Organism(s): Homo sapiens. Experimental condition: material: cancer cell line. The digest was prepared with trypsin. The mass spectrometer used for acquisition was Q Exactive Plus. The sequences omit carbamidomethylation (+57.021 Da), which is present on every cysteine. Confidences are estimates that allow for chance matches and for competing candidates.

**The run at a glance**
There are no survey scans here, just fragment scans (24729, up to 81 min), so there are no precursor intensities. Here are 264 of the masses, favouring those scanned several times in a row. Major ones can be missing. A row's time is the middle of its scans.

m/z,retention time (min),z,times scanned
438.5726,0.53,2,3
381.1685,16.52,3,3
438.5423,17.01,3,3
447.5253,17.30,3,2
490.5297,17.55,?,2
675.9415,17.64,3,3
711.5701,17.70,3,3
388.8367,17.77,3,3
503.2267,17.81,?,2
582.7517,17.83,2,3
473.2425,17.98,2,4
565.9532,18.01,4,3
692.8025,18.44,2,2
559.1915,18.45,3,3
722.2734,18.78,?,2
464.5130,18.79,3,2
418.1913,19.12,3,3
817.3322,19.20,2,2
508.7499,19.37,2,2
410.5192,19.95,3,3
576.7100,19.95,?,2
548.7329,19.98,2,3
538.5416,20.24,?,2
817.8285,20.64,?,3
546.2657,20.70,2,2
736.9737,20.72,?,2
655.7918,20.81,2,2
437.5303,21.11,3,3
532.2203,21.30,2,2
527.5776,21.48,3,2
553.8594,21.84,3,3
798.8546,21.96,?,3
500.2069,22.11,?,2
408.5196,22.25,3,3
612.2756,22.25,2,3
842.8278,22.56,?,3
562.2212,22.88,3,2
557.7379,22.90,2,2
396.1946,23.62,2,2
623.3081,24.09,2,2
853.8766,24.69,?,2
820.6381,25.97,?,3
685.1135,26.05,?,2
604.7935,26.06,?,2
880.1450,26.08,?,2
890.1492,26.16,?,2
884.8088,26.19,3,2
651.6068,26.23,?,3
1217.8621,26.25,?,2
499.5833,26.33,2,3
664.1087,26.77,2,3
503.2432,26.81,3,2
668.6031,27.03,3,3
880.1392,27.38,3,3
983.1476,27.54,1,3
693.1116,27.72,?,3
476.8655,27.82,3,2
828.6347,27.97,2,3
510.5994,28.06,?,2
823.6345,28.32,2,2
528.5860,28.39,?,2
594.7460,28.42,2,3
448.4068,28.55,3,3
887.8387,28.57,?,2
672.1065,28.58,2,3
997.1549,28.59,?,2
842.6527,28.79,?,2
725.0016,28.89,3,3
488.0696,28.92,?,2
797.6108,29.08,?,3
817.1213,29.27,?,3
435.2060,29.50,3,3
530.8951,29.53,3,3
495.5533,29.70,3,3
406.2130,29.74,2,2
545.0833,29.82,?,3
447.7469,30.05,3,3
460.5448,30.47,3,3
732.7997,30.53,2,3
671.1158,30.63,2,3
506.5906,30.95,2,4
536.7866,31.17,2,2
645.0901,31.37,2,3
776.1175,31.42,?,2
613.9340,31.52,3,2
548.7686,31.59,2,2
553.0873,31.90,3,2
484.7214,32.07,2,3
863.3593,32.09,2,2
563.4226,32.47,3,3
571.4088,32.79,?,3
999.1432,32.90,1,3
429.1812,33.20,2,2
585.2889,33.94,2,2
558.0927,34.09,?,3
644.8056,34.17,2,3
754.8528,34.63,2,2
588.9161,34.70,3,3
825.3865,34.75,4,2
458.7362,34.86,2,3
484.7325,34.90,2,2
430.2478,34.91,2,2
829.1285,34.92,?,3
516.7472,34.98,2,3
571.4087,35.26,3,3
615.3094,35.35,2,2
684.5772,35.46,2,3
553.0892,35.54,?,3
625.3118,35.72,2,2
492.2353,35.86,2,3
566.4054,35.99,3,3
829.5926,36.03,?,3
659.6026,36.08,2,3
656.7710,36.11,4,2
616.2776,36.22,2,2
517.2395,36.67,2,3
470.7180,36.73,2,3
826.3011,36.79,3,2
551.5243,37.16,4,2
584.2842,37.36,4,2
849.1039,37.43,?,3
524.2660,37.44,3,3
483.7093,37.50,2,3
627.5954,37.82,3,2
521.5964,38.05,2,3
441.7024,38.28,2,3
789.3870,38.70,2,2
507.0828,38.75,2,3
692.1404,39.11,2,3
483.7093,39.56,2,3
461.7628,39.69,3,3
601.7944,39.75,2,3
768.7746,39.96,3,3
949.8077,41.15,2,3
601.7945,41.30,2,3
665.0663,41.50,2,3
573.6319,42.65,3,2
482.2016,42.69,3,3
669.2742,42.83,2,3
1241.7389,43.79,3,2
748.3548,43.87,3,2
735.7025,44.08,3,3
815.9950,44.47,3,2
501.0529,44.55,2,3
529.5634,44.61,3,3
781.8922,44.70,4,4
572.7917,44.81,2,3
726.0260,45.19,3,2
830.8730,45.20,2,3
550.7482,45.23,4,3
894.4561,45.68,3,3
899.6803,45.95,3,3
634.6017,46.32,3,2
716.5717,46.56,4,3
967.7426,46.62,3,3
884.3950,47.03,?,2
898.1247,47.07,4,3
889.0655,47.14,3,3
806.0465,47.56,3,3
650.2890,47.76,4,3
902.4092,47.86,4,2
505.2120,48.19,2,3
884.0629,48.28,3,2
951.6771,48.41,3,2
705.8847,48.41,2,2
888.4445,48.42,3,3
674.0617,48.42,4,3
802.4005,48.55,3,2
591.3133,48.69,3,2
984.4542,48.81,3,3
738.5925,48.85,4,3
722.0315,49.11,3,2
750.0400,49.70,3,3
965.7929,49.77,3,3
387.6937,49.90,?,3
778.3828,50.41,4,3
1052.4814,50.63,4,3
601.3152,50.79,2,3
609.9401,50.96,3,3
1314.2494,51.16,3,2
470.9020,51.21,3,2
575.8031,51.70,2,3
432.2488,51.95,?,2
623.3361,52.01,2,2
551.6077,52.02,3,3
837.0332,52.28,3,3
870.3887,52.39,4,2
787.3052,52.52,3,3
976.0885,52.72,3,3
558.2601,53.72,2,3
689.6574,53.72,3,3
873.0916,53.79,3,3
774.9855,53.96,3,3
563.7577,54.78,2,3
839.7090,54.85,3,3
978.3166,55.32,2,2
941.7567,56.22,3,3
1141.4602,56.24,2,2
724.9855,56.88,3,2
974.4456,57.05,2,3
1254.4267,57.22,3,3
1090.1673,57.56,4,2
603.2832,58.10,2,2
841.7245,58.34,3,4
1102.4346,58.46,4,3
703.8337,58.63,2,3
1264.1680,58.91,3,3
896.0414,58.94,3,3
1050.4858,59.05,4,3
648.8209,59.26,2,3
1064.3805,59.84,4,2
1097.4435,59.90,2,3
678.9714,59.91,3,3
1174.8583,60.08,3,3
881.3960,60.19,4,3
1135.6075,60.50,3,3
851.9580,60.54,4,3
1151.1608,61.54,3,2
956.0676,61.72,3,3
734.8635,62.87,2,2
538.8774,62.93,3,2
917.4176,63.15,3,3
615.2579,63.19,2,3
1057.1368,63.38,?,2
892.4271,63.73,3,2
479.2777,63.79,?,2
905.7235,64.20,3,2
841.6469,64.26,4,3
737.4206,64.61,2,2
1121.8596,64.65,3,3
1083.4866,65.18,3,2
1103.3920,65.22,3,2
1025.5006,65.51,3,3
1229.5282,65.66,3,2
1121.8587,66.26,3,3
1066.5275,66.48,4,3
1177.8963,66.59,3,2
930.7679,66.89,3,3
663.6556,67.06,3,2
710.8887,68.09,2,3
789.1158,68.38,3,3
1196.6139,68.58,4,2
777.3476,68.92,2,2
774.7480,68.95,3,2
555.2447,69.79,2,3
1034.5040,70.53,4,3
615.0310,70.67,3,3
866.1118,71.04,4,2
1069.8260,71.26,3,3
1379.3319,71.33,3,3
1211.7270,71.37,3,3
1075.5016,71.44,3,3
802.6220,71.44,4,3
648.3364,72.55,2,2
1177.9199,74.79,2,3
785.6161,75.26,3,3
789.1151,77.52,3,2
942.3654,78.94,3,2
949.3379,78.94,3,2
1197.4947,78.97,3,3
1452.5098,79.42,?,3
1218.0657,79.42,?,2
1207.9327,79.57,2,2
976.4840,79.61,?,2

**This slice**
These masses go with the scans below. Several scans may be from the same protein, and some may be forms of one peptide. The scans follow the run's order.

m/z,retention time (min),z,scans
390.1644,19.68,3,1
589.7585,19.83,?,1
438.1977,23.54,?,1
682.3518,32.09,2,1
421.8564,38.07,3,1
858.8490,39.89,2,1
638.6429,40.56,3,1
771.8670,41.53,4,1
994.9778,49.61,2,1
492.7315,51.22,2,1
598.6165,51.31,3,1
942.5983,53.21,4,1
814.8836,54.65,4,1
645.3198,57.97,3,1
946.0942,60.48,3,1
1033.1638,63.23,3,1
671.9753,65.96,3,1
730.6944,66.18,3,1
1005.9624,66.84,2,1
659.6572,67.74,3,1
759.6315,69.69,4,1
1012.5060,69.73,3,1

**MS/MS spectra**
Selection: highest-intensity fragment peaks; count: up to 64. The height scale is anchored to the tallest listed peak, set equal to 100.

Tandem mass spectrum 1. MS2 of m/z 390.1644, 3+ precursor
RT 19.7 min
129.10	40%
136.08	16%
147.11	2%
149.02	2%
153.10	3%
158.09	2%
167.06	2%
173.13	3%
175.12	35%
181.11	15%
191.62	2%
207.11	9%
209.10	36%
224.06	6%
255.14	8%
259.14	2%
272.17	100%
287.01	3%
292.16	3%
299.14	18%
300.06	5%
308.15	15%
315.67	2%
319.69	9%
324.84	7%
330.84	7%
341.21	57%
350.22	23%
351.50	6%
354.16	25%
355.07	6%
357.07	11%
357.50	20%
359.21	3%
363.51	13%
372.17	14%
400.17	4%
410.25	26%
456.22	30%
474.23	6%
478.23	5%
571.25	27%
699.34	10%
Proposed sequence: HAYKDDS[+79.9663]PR (very strong, 99%)
Ion assignments:
| m/z | ion |
|---|---|
| 136.08 | immonium Y |
| 158.09 | y1-NH3 |
| 175.12 | y1 |
| 181.11 | a2 |
| 209.10 | b2 |
| 255.14 | y2-NH3 |
| 272.17 | y2 |
| 292.16 | int YK |
| 299.14 | b5-H2O++ |
| 308.15 | b5++ |
| 354.16 | b3-H2O |
| 357.50 | parent-H3PO4+++ |
| 372.17 | b3 |
| 400.17 | b7-H3PO4++ |
| 456.22 | y4-H3PO4 |
| 478.23 | int AYKD |
| 571.25 | y5-H3PO4 |
| 699.34 | y6-H3PO4 |

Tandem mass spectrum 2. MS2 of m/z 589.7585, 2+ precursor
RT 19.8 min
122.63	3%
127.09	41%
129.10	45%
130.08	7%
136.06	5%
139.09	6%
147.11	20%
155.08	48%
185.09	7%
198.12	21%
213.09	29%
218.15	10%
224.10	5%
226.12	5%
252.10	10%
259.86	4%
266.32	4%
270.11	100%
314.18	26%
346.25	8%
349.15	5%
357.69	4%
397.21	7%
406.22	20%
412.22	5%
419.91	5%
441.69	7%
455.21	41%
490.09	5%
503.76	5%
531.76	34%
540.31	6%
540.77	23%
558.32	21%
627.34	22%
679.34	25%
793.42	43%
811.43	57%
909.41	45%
Proposed sequence: GPDPSS[+79.9663]PDKAK (very strong, 98%)
Ion assignments:
| m/z | ion |
|---|---|
| 127.09 | a2 |
| 129.10 | y1-H2O |
| 130.08 | y1-NH3 |
| 147.11 | y1 |
| 155.08 | b2 |
| 185.09 | int PS |
| 213.09 | int PD |
| 218.15 | y2 |
| 252.10 | b3-H2O |
| 270.11 | b3 |
| 314.18 | y6-H3PO4++ |
| 346.25 | y3 |
| 349.15 | b4-H2O |
| 357.69 | y7-H3PO4++ |
| 406.22 | y8-H3PO4++ |
| 455.21 | y8++ |
| 540.31 | y5-H2O |
| 540.77 | parent-H3PO4++ |
| 558.32 | y5 |
| 627.34 | y6-H3PO4 |
| 811.43 | y8-H3PO4 |
| 909.41 | y8 |

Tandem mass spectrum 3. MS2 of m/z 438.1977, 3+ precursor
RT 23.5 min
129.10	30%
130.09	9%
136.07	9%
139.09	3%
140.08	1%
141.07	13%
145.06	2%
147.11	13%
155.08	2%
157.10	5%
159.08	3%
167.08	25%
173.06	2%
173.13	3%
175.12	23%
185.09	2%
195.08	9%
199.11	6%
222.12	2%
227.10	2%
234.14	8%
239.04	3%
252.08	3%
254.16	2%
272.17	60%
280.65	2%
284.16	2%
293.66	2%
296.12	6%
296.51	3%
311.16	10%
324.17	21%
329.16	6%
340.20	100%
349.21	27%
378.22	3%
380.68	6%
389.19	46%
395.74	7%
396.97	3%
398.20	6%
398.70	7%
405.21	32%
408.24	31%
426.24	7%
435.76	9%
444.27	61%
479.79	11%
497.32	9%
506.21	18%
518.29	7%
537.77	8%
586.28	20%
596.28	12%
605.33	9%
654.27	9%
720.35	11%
Proposed sequence: AS[+79.9663]PEKDSLGNSK (very strong, 99%)
Ion assignments:
| m/z | ion |
|---|---|
| 129.10 | y1-H2O |
| 130.09 | y1-NH3 |
| 141.07 | b2-H3PO4 |
| 147.11 | y1 |
| 234.14 | y2 |
| 239.04 | b2 |
| 405.21 | y4 |
| 518.29 | y5 |
| 537.77 | y10++ |
| 605.33 | y6 |
| 720.35 | y7 |

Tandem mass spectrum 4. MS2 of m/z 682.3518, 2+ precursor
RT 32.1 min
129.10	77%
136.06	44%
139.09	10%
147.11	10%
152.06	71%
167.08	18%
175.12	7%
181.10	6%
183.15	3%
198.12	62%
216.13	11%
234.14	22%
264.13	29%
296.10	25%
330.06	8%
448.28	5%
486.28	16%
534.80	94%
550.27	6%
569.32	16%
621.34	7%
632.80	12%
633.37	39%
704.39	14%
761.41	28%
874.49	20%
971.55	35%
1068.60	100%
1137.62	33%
Proposed sequence: KS[+79.9663]PPLGGAQTISK (very strong, 99%)
Ion assignments:
| m/z | ion |
|---|---|
| 129.10 | y1-H2O |
| 147.11 | y1 |
| 198.12 | b2-H3PO4 |
| 216.13 | y2-H2O |
| 234.14 | y2 |
| 296.10 | b2 |
| 448.28 | y4 |
| 486.28 | y10++ |
| 534.80 | y11++ |
| 569.32 | y12-H3PO4++ |
| 633.37 | parent-H3PO4++ |
| 704.39 | y7 |
| 761.41 | y8 |
| 874.49 | y9 |
| 971.55 | y10 |
| 1068.60 | y11 |
| 1137.62 | y12-H3PO4 |

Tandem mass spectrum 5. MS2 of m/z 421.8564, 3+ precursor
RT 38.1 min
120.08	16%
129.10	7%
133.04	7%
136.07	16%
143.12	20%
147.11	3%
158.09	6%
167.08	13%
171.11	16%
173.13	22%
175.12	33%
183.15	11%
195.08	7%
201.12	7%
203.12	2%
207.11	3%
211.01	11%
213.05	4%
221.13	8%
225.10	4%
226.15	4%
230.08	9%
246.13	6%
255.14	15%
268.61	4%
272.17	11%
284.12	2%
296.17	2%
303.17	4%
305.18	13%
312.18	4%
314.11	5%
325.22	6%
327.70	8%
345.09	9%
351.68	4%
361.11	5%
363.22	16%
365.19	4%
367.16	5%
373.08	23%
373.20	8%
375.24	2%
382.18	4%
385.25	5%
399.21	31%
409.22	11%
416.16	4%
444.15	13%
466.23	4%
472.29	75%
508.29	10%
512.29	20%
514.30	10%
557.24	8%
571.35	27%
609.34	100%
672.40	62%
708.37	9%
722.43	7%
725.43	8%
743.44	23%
Proposed sequence: VS[+79.9663]DCIPLSHR (very strong, 99%)
Ion assignments:
| m/z | ion |
|---|---|
| 133.04 | immonium C(cam) |
| 158.09 | y1-NH3 |
| 175.12 | y1 |
| 284.12 | b3-H3PO4 |
| 296.17 | y5-H2O++ |
| 305.18 | y5++ |
| 312.18 | y2 |
| 382.18 | y3-NH3 |
| 399.21 | y3 |
| 444.15 | b4-H3PO4 |
| 512.29 | y4 |
| 557.24 | b5-H3PO4 |
| 609.34 | y5 |
| 722.43 | y6 |

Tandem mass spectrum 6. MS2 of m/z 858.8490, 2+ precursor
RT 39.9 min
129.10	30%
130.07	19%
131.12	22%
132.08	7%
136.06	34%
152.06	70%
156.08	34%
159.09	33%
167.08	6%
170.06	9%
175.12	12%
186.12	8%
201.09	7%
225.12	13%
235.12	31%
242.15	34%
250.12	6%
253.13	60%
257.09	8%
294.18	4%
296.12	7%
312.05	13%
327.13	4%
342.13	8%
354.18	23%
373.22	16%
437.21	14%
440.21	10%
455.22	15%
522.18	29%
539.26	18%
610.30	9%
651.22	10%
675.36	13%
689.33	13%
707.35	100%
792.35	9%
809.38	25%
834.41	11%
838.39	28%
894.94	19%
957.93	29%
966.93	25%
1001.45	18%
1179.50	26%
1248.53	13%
Proposed sequence: LQES[+79.9663]PEDMPAGQTPH (very strong, 99%)
Ion assignments:
| m/z | ion |
|---|---|
| 156.08 | y1 |
| 225.12 | b2-NH3 |
| 235.12 | y2-H2O |
| 242.15 | b2 |
| 253.13 | y2 |
| 342.13 | int PED |
| 354.18 | y3 |
| 440.21 | b4-H3PO4 |
| 455.22 | int PAGQT |
| 539.26 | y5 |
| 610.30 | y6 |
| 689.33 | y7-H2O |
| 707.35 | y7 |
| 838.39 | y8 |
| 1179.50 | y11 |
| 1248.53 | y12-H3PO4 |

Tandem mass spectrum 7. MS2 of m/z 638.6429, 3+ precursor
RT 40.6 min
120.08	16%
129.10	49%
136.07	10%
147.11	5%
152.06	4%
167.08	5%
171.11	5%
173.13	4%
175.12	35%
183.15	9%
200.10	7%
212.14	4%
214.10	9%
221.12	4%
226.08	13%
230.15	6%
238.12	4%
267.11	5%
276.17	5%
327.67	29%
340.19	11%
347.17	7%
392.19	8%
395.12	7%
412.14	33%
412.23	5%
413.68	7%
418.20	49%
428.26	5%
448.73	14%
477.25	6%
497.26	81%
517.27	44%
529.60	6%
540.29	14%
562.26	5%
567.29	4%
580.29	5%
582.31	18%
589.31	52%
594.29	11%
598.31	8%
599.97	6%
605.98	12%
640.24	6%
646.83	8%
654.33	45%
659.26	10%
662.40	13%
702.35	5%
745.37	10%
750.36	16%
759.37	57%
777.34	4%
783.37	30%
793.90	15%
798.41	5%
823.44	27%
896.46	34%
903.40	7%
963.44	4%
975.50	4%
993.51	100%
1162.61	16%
Proposed sequence: KTPS[+79.9663]QEGLPLEHVAGDR (very strong, 99%)
Ion assignments:
| m/z | ion |
|---|---|
| 171.11 | int GL |
| 175.12 | y1 |
| 212.14 | b2-H2O |
| 230.15 | b2 |
| 267.11 | int EH |
| 327.67 | y6++ |
| 340.19 | int PLE |
| 347.17 | y3 |
| 392.19 | y7++ |
| 418.20 | y4 |
| 448.73 | y8++ |
| 477.25 | int PLEH |
| 497.26 | y9++ |
| 517.27 | y5 |
| 562.26 | y15+++ |
| 582.31 | y11++ |
| 605.98 | parent-H3PO4+++ |
| 646.83 | y12++ |
| 654.33 | y6 |
| 702.35 | y13-NH3++ |
| 745.37 | y14-H3PO4++ |
| 783.37 | y7 |
| 793.90 | y15-H3PO4++ |
| 823.44 | b8-H3PO4 |
| 896.46 | y8 |
| 903.40 | b8-H2O |
| 975.50 | y9-H2O |
| 993.51 | y9 |
| 1162.61 | b11-H3PO4 |

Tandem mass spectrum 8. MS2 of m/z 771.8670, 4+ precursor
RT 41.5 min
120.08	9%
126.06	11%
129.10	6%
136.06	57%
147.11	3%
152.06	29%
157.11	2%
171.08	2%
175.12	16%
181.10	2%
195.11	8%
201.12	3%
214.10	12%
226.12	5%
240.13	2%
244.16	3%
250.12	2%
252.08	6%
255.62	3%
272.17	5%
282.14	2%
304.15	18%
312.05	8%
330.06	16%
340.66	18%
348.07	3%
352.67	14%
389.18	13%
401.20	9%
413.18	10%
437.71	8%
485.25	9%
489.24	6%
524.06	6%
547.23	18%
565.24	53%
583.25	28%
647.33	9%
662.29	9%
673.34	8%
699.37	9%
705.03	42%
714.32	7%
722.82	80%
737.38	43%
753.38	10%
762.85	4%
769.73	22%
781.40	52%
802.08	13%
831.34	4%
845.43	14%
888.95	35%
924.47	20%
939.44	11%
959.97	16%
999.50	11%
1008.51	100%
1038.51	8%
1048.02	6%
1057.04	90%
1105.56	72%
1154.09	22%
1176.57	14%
Proposed sequence: ST[+79.9663]PPSMPPPPPAASQGATRPPSFTPHTHR (weak, 55%); else S[+79.9663]TPPSMPPPPPAASQGATRPPSFTPHTHR (very weak, 25%); else STPPS[+79.9663]MPPPPPAASQGATRPPSFTPHTHR (very weak, 20%)
Ion assignments, assuming the first:
| m/z | ion |
|---|---|
| 120.08 | immonium F |
| 157.11 | y1-H2O |
| 171.08 | b2-H3PO4 |
| 175.12 | y1 |
| 195.11 | int PP |
| 240.13 | int PAA |
| 282.14 | int PPS |
| 413.18 | int PPSM |
| 583.25 | b6-H3PO4 |
| 647.33 | y5 |
| 705.03 | y20+++ |
| 737.38 | y21+++ |
| 769.73 | y22+++ |
| 781.40 | y14++ |
| 802.08 | y23+++ |
| 845.43 | y15++ |
| 888.95 | y16++ |
| 924.47 | y17++ |
| 959.97 | y18++ |
| 999.50 | y19-H2O++ |
| 1008.51 | y19++ |
| 1048.02 | y20-H2O++ |
| 1057.04 | y20++ |
| 1105.56 | y21++ |
| 1154.09 | y22++ |

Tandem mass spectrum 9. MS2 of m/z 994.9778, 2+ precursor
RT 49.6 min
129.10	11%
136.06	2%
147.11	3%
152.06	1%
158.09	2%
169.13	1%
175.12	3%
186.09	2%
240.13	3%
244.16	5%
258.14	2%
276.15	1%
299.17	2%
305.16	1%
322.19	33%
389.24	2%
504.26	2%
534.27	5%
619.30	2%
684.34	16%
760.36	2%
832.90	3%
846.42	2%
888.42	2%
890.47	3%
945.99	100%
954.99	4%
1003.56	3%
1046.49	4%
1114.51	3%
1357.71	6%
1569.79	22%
Proposed sequence: LIS[+79.9663]VEPRPEQPEPDFR (very strong, 99%)
Ion assignments:
| m/z | ion |
|---|---|
| 158.09 | y1-NH3 |
| 175.12 | y1 |
| 305.16 | y2-NH3 |
| 322.19 | y2 |
| 534.27 | y4 |
| 684.34 | y11++ |
| 760.36 | y6 |
| 832.90 | y14-H3PO4++ |
| 888.42 | y7 |
| 945.99 | parent-H3PO4++ |
| 1003.56 | b9-H3PO4 |
| 1114.51 | y9 |
| 1357.71 | b12-H3PO4 |
| 1569.79 | b14-H3PO4 |

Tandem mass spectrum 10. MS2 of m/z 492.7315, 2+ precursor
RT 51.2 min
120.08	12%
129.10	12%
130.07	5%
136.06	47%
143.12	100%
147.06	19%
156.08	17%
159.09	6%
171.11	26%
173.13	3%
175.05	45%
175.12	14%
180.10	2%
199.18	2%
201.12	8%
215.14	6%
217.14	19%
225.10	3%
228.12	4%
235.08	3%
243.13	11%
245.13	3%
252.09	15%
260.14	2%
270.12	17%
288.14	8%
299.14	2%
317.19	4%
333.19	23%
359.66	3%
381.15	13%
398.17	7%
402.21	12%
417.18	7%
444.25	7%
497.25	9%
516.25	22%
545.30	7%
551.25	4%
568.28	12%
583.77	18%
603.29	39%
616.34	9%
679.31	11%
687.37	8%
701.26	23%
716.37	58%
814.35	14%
Proposed sequence: unassigned

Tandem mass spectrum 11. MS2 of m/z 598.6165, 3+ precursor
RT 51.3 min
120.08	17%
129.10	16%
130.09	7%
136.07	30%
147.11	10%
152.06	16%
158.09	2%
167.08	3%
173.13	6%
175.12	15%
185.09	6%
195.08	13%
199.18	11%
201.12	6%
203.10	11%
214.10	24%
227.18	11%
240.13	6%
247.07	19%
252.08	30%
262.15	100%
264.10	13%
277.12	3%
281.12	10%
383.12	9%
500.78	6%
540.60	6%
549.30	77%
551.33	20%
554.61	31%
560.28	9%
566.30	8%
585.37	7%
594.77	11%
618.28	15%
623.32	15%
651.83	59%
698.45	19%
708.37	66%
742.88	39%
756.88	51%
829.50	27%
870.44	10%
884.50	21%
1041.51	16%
Proposed sequence: NPS[+79.9663]LGNMILRPGSDSR (very strong, 99%)
Ion assignments:
| m/z | ion |
|---|---|
| 158.09 | y1-NH3 |
| 175.12 | y1 |
| 195.08 | b2-NH3 |
| 262.15 | y2 |
| 281.12 | b3-H3PO4 |
| 500.78 | y9++ |
| 566.30 | y10++ |
| 618.28 | y6 |
| 623.32 | y11++ |
| 651.83 | y12++ |
| 708.37 | y13++ |
| 742.88 | y14-H3PO4++ |
| 870.44 | y8-NH3 |

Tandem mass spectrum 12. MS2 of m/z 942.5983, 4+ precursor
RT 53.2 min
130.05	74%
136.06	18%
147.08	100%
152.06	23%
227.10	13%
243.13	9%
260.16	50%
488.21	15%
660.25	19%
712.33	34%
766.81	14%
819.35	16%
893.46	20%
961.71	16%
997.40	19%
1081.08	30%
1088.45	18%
Proposed sequence: TRDDGDEEGLLTHS[+79.9663]EEELEHS[+79.9663]QDT[+79.9663]DADDGALQ (very weak, 30%); else TRDDGDEEGLLT[+79.9663]HSEEELEHS[+79.9663]QDT[+79.9663]DADDGALQ (very weak, 15%); else TRDDGDEEGLLT[+79.9663]HS[+79.9663]EEELEHS[+79.9663]QDTDADDGALQ (very weak, 10%)
Ion assignments, assuming the first:
| m/z | ion |
|---|---|
| 130.05 | y1-NH3 |
| 147.08 | y1 |
| 243.13 | y2-NH3 |
| 260.16 | y2 |
| 488.21 | b4 |
| 660.25 | b6 |
| 819.35 | b15-H3PO4++ |
| 1088.45 | b10 |

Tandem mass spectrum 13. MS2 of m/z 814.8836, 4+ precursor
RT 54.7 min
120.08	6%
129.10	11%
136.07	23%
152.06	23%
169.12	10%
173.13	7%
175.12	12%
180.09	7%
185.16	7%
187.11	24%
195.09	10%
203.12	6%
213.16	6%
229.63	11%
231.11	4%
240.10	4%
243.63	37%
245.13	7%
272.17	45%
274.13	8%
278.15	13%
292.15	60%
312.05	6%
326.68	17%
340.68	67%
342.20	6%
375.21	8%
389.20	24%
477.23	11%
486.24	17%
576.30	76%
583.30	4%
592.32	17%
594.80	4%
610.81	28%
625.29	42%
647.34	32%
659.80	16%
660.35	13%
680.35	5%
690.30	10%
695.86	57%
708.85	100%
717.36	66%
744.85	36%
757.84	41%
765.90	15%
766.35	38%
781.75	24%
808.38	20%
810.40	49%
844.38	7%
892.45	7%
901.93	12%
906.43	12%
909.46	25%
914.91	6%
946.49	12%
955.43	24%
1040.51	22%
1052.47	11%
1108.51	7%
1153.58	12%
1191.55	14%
Proposed sequence: GHPPPPPPPPEYGPHADS[+79.9663]PVLMVYGLDQSK (weak, 60%); else GHPPPPPPPPEY[+79.9663]GPHADSPVLMVYGLDQSK (very weak, 30%)
Ion assignments, assuming the first:
| m/z | ion |
|---|---|
| 129.10 | y1-H2O |
| 195.09 | b2 |
| 243.63 | b5++ |
| 274.13 | b3-H2O |
| 292.15 | b6++ |
| 340.68 | b7++ |
| 389.20 | b8++ |
| 477.23 | y4 |
| 486.24 | b5 |
| 583.30 | b6 |
| 647.34 | y6 |
| 680.35 | b7 |
| 810.40 | y7 |
| 892.45 | y8-NH3 |
| 909.46 | y8 |
| 1040.51 | y9 |
| 1052.47 | b20++ |
| 1153.58 | y10 |
| 1191.55 | y22-H3PO4++ |

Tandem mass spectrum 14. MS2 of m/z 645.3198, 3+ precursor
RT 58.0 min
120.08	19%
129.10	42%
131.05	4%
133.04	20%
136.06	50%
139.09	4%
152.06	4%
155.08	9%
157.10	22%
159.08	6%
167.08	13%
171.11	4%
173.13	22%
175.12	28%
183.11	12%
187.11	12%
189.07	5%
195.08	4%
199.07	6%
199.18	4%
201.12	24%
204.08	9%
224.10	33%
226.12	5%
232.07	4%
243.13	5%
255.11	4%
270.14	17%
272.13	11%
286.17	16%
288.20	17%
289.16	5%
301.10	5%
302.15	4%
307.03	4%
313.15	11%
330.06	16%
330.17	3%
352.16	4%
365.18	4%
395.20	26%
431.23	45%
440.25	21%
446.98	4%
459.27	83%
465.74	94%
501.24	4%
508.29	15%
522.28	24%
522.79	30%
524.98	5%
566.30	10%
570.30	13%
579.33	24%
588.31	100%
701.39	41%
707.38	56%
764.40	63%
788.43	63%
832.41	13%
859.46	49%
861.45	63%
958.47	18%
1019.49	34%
Proposed sequence: GVESQGMLLCASIEGINR (very strong, 99%)
Ion assignments:
| m/z | ion |
|---|---|
| 129.10 | a2 |
| 133.04 | immonium C(cam) |
| 139.09 | b2-H2O |
| 157.10 | b2 |
| 175.12 | y1 |
| 272.13 | y2-NH3 |
| 289.16 | y2 |
| 302.15 | int GML |
| 330.17 | int SIE |
| 459.27 | y4 |
| 501.24 | y9-H2O++ |
| 570.30 | y5-H2O |
| 588.31 | y5 |
| 701.39 | y6 |
| 788.43 | y7 |
| 859.46 | y8 |
| 1019.49 | y9 |

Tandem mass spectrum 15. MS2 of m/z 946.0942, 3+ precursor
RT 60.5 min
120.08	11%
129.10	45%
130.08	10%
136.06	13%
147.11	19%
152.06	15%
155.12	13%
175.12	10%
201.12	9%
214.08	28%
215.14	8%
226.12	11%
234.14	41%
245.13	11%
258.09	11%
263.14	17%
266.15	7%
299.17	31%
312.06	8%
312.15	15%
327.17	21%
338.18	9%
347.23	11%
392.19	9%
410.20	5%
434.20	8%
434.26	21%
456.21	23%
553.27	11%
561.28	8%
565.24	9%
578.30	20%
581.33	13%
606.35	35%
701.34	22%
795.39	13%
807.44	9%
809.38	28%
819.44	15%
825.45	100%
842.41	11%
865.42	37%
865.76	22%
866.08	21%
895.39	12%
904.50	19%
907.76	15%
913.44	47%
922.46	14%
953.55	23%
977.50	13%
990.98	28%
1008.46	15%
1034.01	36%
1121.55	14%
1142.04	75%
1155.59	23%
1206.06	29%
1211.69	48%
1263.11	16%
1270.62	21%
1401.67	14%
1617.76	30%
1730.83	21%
Proposed sequence: SGS[+79.9663]LESQSHLLSEMDSDKPFFSLSK (moderate, 75%); else S[+79.9663]GSLESQSHLLSEMDSDKPFFSLSK (very weak, 25%)
Ion assignments, assuming the first:
| m/z | ion |
|---|---|
| 120.08 | immonium F |
| 129.10 | y1-H2O |
| 130.08 | y1-NH3 |
| 147.11 | y1 |
| 201.12 | int LS |
| 214.08 | b3-H3PO4 |
| 234.14 | y2 |
| 245.13 | int PF |
| 312.06 | b3 |
| 327.17 | b4-H3PO4 |
| 338.18 | int SHL |
| 347.23 | y3 |
| 392.19 | int PFF |
| 434.26 | y4 |
| 456.21 | b5-H3PO4 |
| 561.28 | b11-H3PO4++ |
| 578.30 | y10++ |
| 581.33 | y5 |
| 701.34 | y12++ |
| 807.44 | y7-H2O |
| 809.38 | y14++ |
| 825.45 | y7 |
| 842.41 | y22+++ |
| 895.39 | b9-H3PO4 |
| 913.44 | parent-H3PO4+++ |
| 922.46 | y16++ |
| 953.55 | y8 |
| 990.98 | y17++ |
| 1008.46 | b10-H3PO4 |
| 1121.55 | b11-H3PO4 |
| 1142.04 | y20++ |
| 1155.59 | y10 |
| 1263.11 | y22++ |
| 1270.62 | y11 |
| 1401.67 | y12 |
| 1617.76 | y14 |
| 1730.83 | y15 |

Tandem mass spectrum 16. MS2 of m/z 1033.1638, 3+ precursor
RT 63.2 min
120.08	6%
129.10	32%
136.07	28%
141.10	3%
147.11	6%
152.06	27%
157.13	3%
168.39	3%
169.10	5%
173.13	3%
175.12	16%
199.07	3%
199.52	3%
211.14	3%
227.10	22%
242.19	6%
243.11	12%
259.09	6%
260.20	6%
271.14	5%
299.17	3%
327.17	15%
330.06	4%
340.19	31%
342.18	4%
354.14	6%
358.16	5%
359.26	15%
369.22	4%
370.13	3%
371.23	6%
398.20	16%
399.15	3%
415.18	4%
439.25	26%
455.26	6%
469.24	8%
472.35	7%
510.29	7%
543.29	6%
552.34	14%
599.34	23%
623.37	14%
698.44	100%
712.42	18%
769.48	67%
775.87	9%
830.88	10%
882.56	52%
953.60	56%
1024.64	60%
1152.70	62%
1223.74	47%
Proposed sequence: IKEEVLS[+79.9663]ES[+79.9663]EAENQQAGAAALAPEIVIK (very strong, 99%)
Ion assignments:
| m/z | ion |
|---|---|
| 129.10 | y1-H2O |
| 141.10 | int AP-CO |
| 147.11 | y1 |
| 169.10 | int AP |
| 227.10 | int PE |
| 242.19 | b2 |
| 243.11 | int NQ |
| 259.09 | int EE |
| 260.20 | y2 |
| 271.14 | int AGAA |
| 340.19 | int PEI |
| 358.16 | int EEV |
| 359.26 | y3 |
| 371.23 | b3 |
| 439.25 | int PEIV |
| 472.35 | y4 |
| 552.34 | int PEIVI |
| 599.34 | b5 |
| 698.44 | y6 |
| 712.42 | b6 |
| 769.48 | y7 |
| 882.56 | y8 |
| 953.60 | y9 |
| 1024.64 | y10 |
| 1152.70 | y12 |
| 1223.74 | y13 |

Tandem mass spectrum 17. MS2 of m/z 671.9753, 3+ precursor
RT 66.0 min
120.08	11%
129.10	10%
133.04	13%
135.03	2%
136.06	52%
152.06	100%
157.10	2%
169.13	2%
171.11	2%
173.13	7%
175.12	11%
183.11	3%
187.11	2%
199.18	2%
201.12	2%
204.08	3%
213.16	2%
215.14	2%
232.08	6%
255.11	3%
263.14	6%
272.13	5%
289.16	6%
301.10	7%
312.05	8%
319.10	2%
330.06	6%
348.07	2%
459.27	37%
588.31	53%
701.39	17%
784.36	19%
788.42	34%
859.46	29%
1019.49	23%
Against scan 14, the neutral mass is about 79.97 Da heavier. Recurring here: scan 14's y1, y2, y4, y5, y6, y7, y8 and y9.
Proposed sequence: GVES[+79.9663]QGMLLCASIEGINR (very strong, 99%)
Ion assignments:
| m/z | ion |
|---|---|
| 129.10 | a2 |
| 133.04 | immonium C(cam) |
| 157.10 | b2 |
| 171.11 | int GI |
| 173.13 | int SI-CO |
| 175.12 | y1 |
| 183.11 | int SI-H2O |
| 201.12 | int SI |
| 204.08 | int CA-CO |
| 232.08 | int CA |
| 272.13 | y2-NH3 |
| 289.16 | y2 |
| 301.10 | int CAS-H2O |
| 319.10 | int CAS |
| 459.27 | y4 |
| 588.31 | y5 |
| 701.39 | y6 |
| 784.36 | b8-H3PO4 |
| 788.42 | y7 |
| 859.46 | y8 |
| 1019.49 | y9 |

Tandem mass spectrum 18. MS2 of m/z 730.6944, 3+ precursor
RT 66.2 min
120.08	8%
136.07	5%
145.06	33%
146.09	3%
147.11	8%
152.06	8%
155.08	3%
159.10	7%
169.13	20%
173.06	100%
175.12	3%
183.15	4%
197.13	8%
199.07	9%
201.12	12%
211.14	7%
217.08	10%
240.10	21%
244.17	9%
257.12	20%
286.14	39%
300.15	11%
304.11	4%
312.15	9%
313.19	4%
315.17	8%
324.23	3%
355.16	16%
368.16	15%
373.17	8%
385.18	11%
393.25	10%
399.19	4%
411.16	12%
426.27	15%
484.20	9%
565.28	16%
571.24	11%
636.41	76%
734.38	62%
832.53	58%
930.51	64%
Proposed sequence: none found

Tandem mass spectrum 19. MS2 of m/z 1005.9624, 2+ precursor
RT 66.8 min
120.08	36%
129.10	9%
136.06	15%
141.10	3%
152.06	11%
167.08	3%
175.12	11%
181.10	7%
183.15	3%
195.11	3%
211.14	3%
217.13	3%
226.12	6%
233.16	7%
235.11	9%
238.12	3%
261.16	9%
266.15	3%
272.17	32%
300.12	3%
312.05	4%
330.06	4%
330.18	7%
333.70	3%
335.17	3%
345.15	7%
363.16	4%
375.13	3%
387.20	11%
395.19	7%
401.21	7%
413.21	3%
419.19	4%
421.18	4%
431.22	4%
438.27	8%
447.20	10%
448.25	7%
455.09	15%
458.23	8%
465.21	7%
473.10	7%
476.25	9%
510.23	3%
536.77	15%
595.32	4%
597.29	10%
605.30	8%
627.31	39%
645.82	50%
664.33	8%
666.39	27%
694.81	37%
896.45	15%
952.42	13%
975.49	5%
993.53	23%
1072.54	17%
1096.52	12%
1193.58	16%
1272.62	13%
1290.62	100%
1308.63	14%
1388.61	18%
Proposed sequence: GASFLFPPAESLS[+79.9663]PEEPR (moderate, 80%); else GASFLFPPAES[+79.9663]LSPEEPR (very weak, 20%)
Ion assignments, assuming the first:
| m/z | ion |
|---|---|
| 120.08 | immonium F |
| 175.12 | y1 |
| 195.11 | int PP |
| 233.16 | int FL-CO |
| 235.11 | int SF |
| 261.16 | int FL |
| 266.15 | int PPA |
| 272.17 | y2 |
| 335.17 | a4 |
| 345.15 | b4-H2O |
| 363.16 | b4 |
| 395.19 | int PPAE |
| 401.21 | y3 |
| 448.25 | a5 |
| 458.23 | b5-H2O |
| 476.25 | b5 |
| 597.29 | y11-H3PO4++ |
| 605.30 | b6-H2O |
| 627.31 | y5 |
| 645.82 | y12-H3PO4++ |
| 694.81 | y12++ |
| 896.45 | y8-H3PO4 |
| 1096.52 | y10-H3PO4 |
| 1193.58 | y11-H3PO4 |
| 1290.62 | y12-H3PO4 |
| 1388.61 | y12 |

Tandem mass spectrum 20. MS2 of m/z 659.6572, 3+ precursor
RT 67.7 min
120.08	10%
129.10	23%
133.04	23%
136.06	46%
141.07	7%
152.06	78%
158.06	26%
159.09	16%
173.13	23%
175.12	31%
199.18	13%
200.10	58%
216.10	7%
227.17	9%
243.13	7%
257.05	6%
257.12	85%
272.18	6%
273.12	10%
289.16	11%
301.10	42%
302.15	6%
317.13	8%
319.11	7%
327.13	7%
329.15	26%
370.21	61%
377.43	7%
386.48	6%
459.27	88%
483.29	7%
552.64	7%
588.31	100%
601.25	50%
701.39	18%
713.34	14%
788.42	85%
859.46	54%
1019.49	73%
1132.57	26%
Compared with scan 14, this peptide measures about 43.01 Da heavier. Recurring here: scan 14's y1, y2, y4, y5, y6, y7, y8 and y9. Moved by the same mass: scan 14's b2 to 200.10.
Proposed sequence: [+43.0058]-GVESQGMLLCASIEGINR (strong, 85%)
Ion assignments:
| m/z | ion |
|---|---|
| 133.04 | immonium C(cam) |
| 175.12 | y1 |
| 199.18 | int LL-CO |
| 200.10 | b2 |
| 216.10 | int SQ |
| 227.17 | int LL |
| 243.13 | int IE |
| 273.12 | int SQG |
| 289.16 | y2 |
| 301.10 | int CAS-H2O |
| 302.15 | int GML |
| 317.13 | int QGM |
| 319.11 | int CAS |
| 329.15 | b3 |
| 459.27 | y4 |
| 588.31 | y5 |
| 601.25 | b6 |
| 701.39 | y6 |
| 788.42 | y7 |
| 859.46 | y8 |
| 1019.49 | y9 |
| 1132.57 | y10 |

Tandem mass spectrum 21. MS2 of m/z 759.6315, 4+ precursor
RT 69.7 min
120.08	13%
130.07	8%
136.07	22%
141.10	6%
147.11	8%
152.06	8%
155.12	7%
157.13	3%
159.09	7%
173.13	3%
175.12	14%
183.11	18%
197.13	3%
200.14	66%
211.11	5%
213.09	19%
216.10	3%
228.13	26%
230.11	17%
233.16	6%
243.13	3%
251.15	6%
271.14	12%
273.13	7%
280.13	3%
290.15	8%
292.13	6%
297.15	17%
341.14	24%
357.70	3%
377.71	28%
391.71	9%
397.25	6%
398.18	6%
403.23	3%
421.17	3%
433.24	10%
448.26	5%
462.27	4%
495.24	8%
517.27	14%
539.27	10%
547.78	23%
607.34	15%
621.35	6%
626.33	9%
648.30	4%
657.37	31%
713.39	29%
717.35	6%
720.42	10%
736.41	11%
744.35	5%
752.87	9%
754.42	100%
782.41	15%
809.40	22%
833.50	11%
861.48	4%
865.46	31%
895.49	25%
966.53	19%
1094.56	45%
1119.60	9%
Proposed sequence: NLS[+79.9663]SDDANVLVWHALLLPDQPPYHLK (moderate, 70%); else NLSS[+79.9663]DDANVLVWHALLLPDQPPYHLK (very weak, 15%)
Ion assignments, assuming the first:
| m/z | ion |
|---|---|
| 147.11 | y1 |
| 159.09 | immonium W |
| 200.14 | a2 |
| 211.11 | b2-NH3 |
| 213.09 | int PD |
| 228.13 | b2 |
| 251.15 | int HL |
| 297.15 | b3-H3PO4 |
| 341.14 | int PDQ |
| 377.71 | y6++ |
| 397.25 | y3 |
| 398.18 | int PYH |
| 495.24 | int PPYH |
| 539.27 | y9-NH3++ |
| 547.78 | y9++ |
| 657.37 | y5 |
| 717.35 | b13-H3PO4++ |
| 752.87 | b14-H3PO4++ |
| 754.42 | y6 |
| 809.40 | b15-H3PO4++ |
| 865.46 | y7-NH3 |
| 1094.56 | y9 |

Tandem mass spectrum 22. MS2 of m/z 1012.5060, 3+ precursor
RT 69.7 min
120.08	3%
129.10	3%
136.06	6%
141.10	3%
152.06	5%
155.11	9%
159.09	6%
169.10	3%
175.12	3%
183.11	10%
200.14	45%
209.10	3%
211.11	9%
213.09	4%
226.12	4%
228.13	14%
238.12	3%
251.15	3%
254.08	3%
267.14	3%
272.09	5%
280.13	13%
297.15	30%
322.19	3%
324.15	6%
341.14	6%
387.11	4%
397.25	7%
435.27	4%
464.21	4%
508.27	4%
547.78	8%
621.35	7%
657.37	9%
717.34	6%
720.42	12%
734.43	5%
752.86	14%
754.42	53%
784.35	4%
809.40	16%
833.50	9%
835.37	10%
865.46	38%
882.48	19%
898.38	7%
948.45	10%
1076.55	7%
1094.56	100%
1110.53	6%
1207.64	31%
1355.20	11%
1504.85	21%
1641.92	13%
Proposed sequence: NLS[+79.9663]SDDANVLVWHALLLPDQPPYHLK (moderate, 80%); else NLSS[+79.9663]DDANVLVWHALLLPDQPPYHLK (very weak, 15%)
Ion assignments, assuming the first:
| m/z | ion |
|---|---|
| 129.10 | y1-H2O |
| 159.09 | immonium W |
| 200.14 | a2 |
| 209.10 | int HA |
| 211.11 | b2-NH3 |
| 213.09 | int PD |
| 226.12 | int QP |
| 228.13 | b2 |
| 251.15 | int HL |
| 297.15 | b3-H3PO4 |
| 322.19 | int HAL |
| 324.15 | int WH |
| 341.14 | int PDQ |
| 397.25 | y3 |
| 435.27 | int HALL |
| 508.27 | int WHAL |
| 547.78 | y9++ |
| 657.37 | y5 |
| 717.34 | b13-H3PO4++ |
| 752.86 | b14-H3PO4++ |
| 754.42 | y6 |
| 809.40 | b15-H3PO4++ |
| 865.46 | y7-NH3 |
| 882.48 | y7 |
| 898.38 | b9-H3PO4 |
| 1076.55 | y9-H2O |
| 1094.56 | y9 |
| 1110.53 | b11-H3PO4 |
| 1207.64 | y10 |
| 1504.85 | y13 |
| 1641.92 | y14 |

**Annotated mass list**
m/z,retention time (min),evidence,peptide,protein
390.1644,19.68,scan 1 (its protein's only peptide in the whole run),HAYKDDS[+79.9663]PR,AKAP17A (rests on one peptide)
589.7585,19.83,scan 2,GPDPSS[+79.9663]PDKAK,TNRC18
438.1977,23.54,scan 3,AS[+79.9663]PEKDSLGNSK,HOXA10
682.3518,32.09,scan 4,KS[+79.9663]PPLGGAQTISK,FLI1
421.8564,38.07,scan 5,VS[+79.9663]DCIPLSHR,MYO1G
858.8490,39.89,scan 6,LQES[+79.9663]PEDMPAGQTPH,MCM4
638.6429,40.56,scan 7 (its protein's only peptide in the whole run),KTPS[+79.9663]QEGLPLEHVAGDR,TRMT2A (rests on one peptide)
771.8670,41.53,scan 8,ST[+79.9663]PPSMPPPPPAASQGATRPPSFTPHTHR (site uncertain),CBFA2T3
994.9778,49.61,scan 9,LIS[+79.9663]VEPRPEQPEPDFR,MYO1G
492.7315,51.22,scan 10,unassigned,-
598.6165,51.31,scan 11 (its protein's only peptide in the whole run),NPS[+79.9663]LGNMILRPGSDSR,STAP1 (rests on one peptide)
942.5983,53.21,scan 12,TRDDGDEEGLLTHS[+79.9663]EEELEHS[+79.9663]QDT[+79.9663]DADDGALQ (only a guess),"RALY, if the peptide is right"
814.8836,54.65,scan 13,GHPPPPPPPPEYGPHADS[+79.9663]PVLMVYGLDQSK (site uncertain),HNRNPL
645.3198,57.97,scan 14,GVESQGMLLCASIEGINR,YARS1
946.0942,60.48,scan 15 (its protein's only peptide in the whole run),SGS[+79.9663]LESQSHLLSEMDSDKPFFSLSK (site uncertain),FRMD4B (rests on one peptide)
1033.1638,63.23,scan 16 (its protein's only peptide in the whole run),IKEEVLS[+79.9663]ES[+79.9663]EAENQQAGAAALAPEIVIK,ANAPC4 (rests on one peptide)
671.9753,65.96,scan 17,GVES[+79.9663]QGMLLCASIEGINR,YARS1
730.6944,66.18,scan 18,unassigned,-
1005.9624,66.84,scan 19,GASFLFPPAESLS[+79.9663]PEEPR (site uncertain),ITPKB
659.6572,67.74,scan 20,[+43.0058]-GVESQGMLLCASIEGINR,YARS1
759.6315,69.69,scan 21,NLS[+79.9663]SDDANVLVWHALLLPDQPPYHLK (site uncertain),UBE2L6
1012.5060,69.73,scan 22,NLS[+79.9663]SDDANVLVWHALLLPDQPPYHLK (site uncertain),UBE2L6

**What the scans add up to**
- Scans 5 and 9: 2 peptides of Unconventional myosin-Ig (MYO1G, B0I1T2). These scans cover residues 976-985 and 990-1005 of its 1018 residues.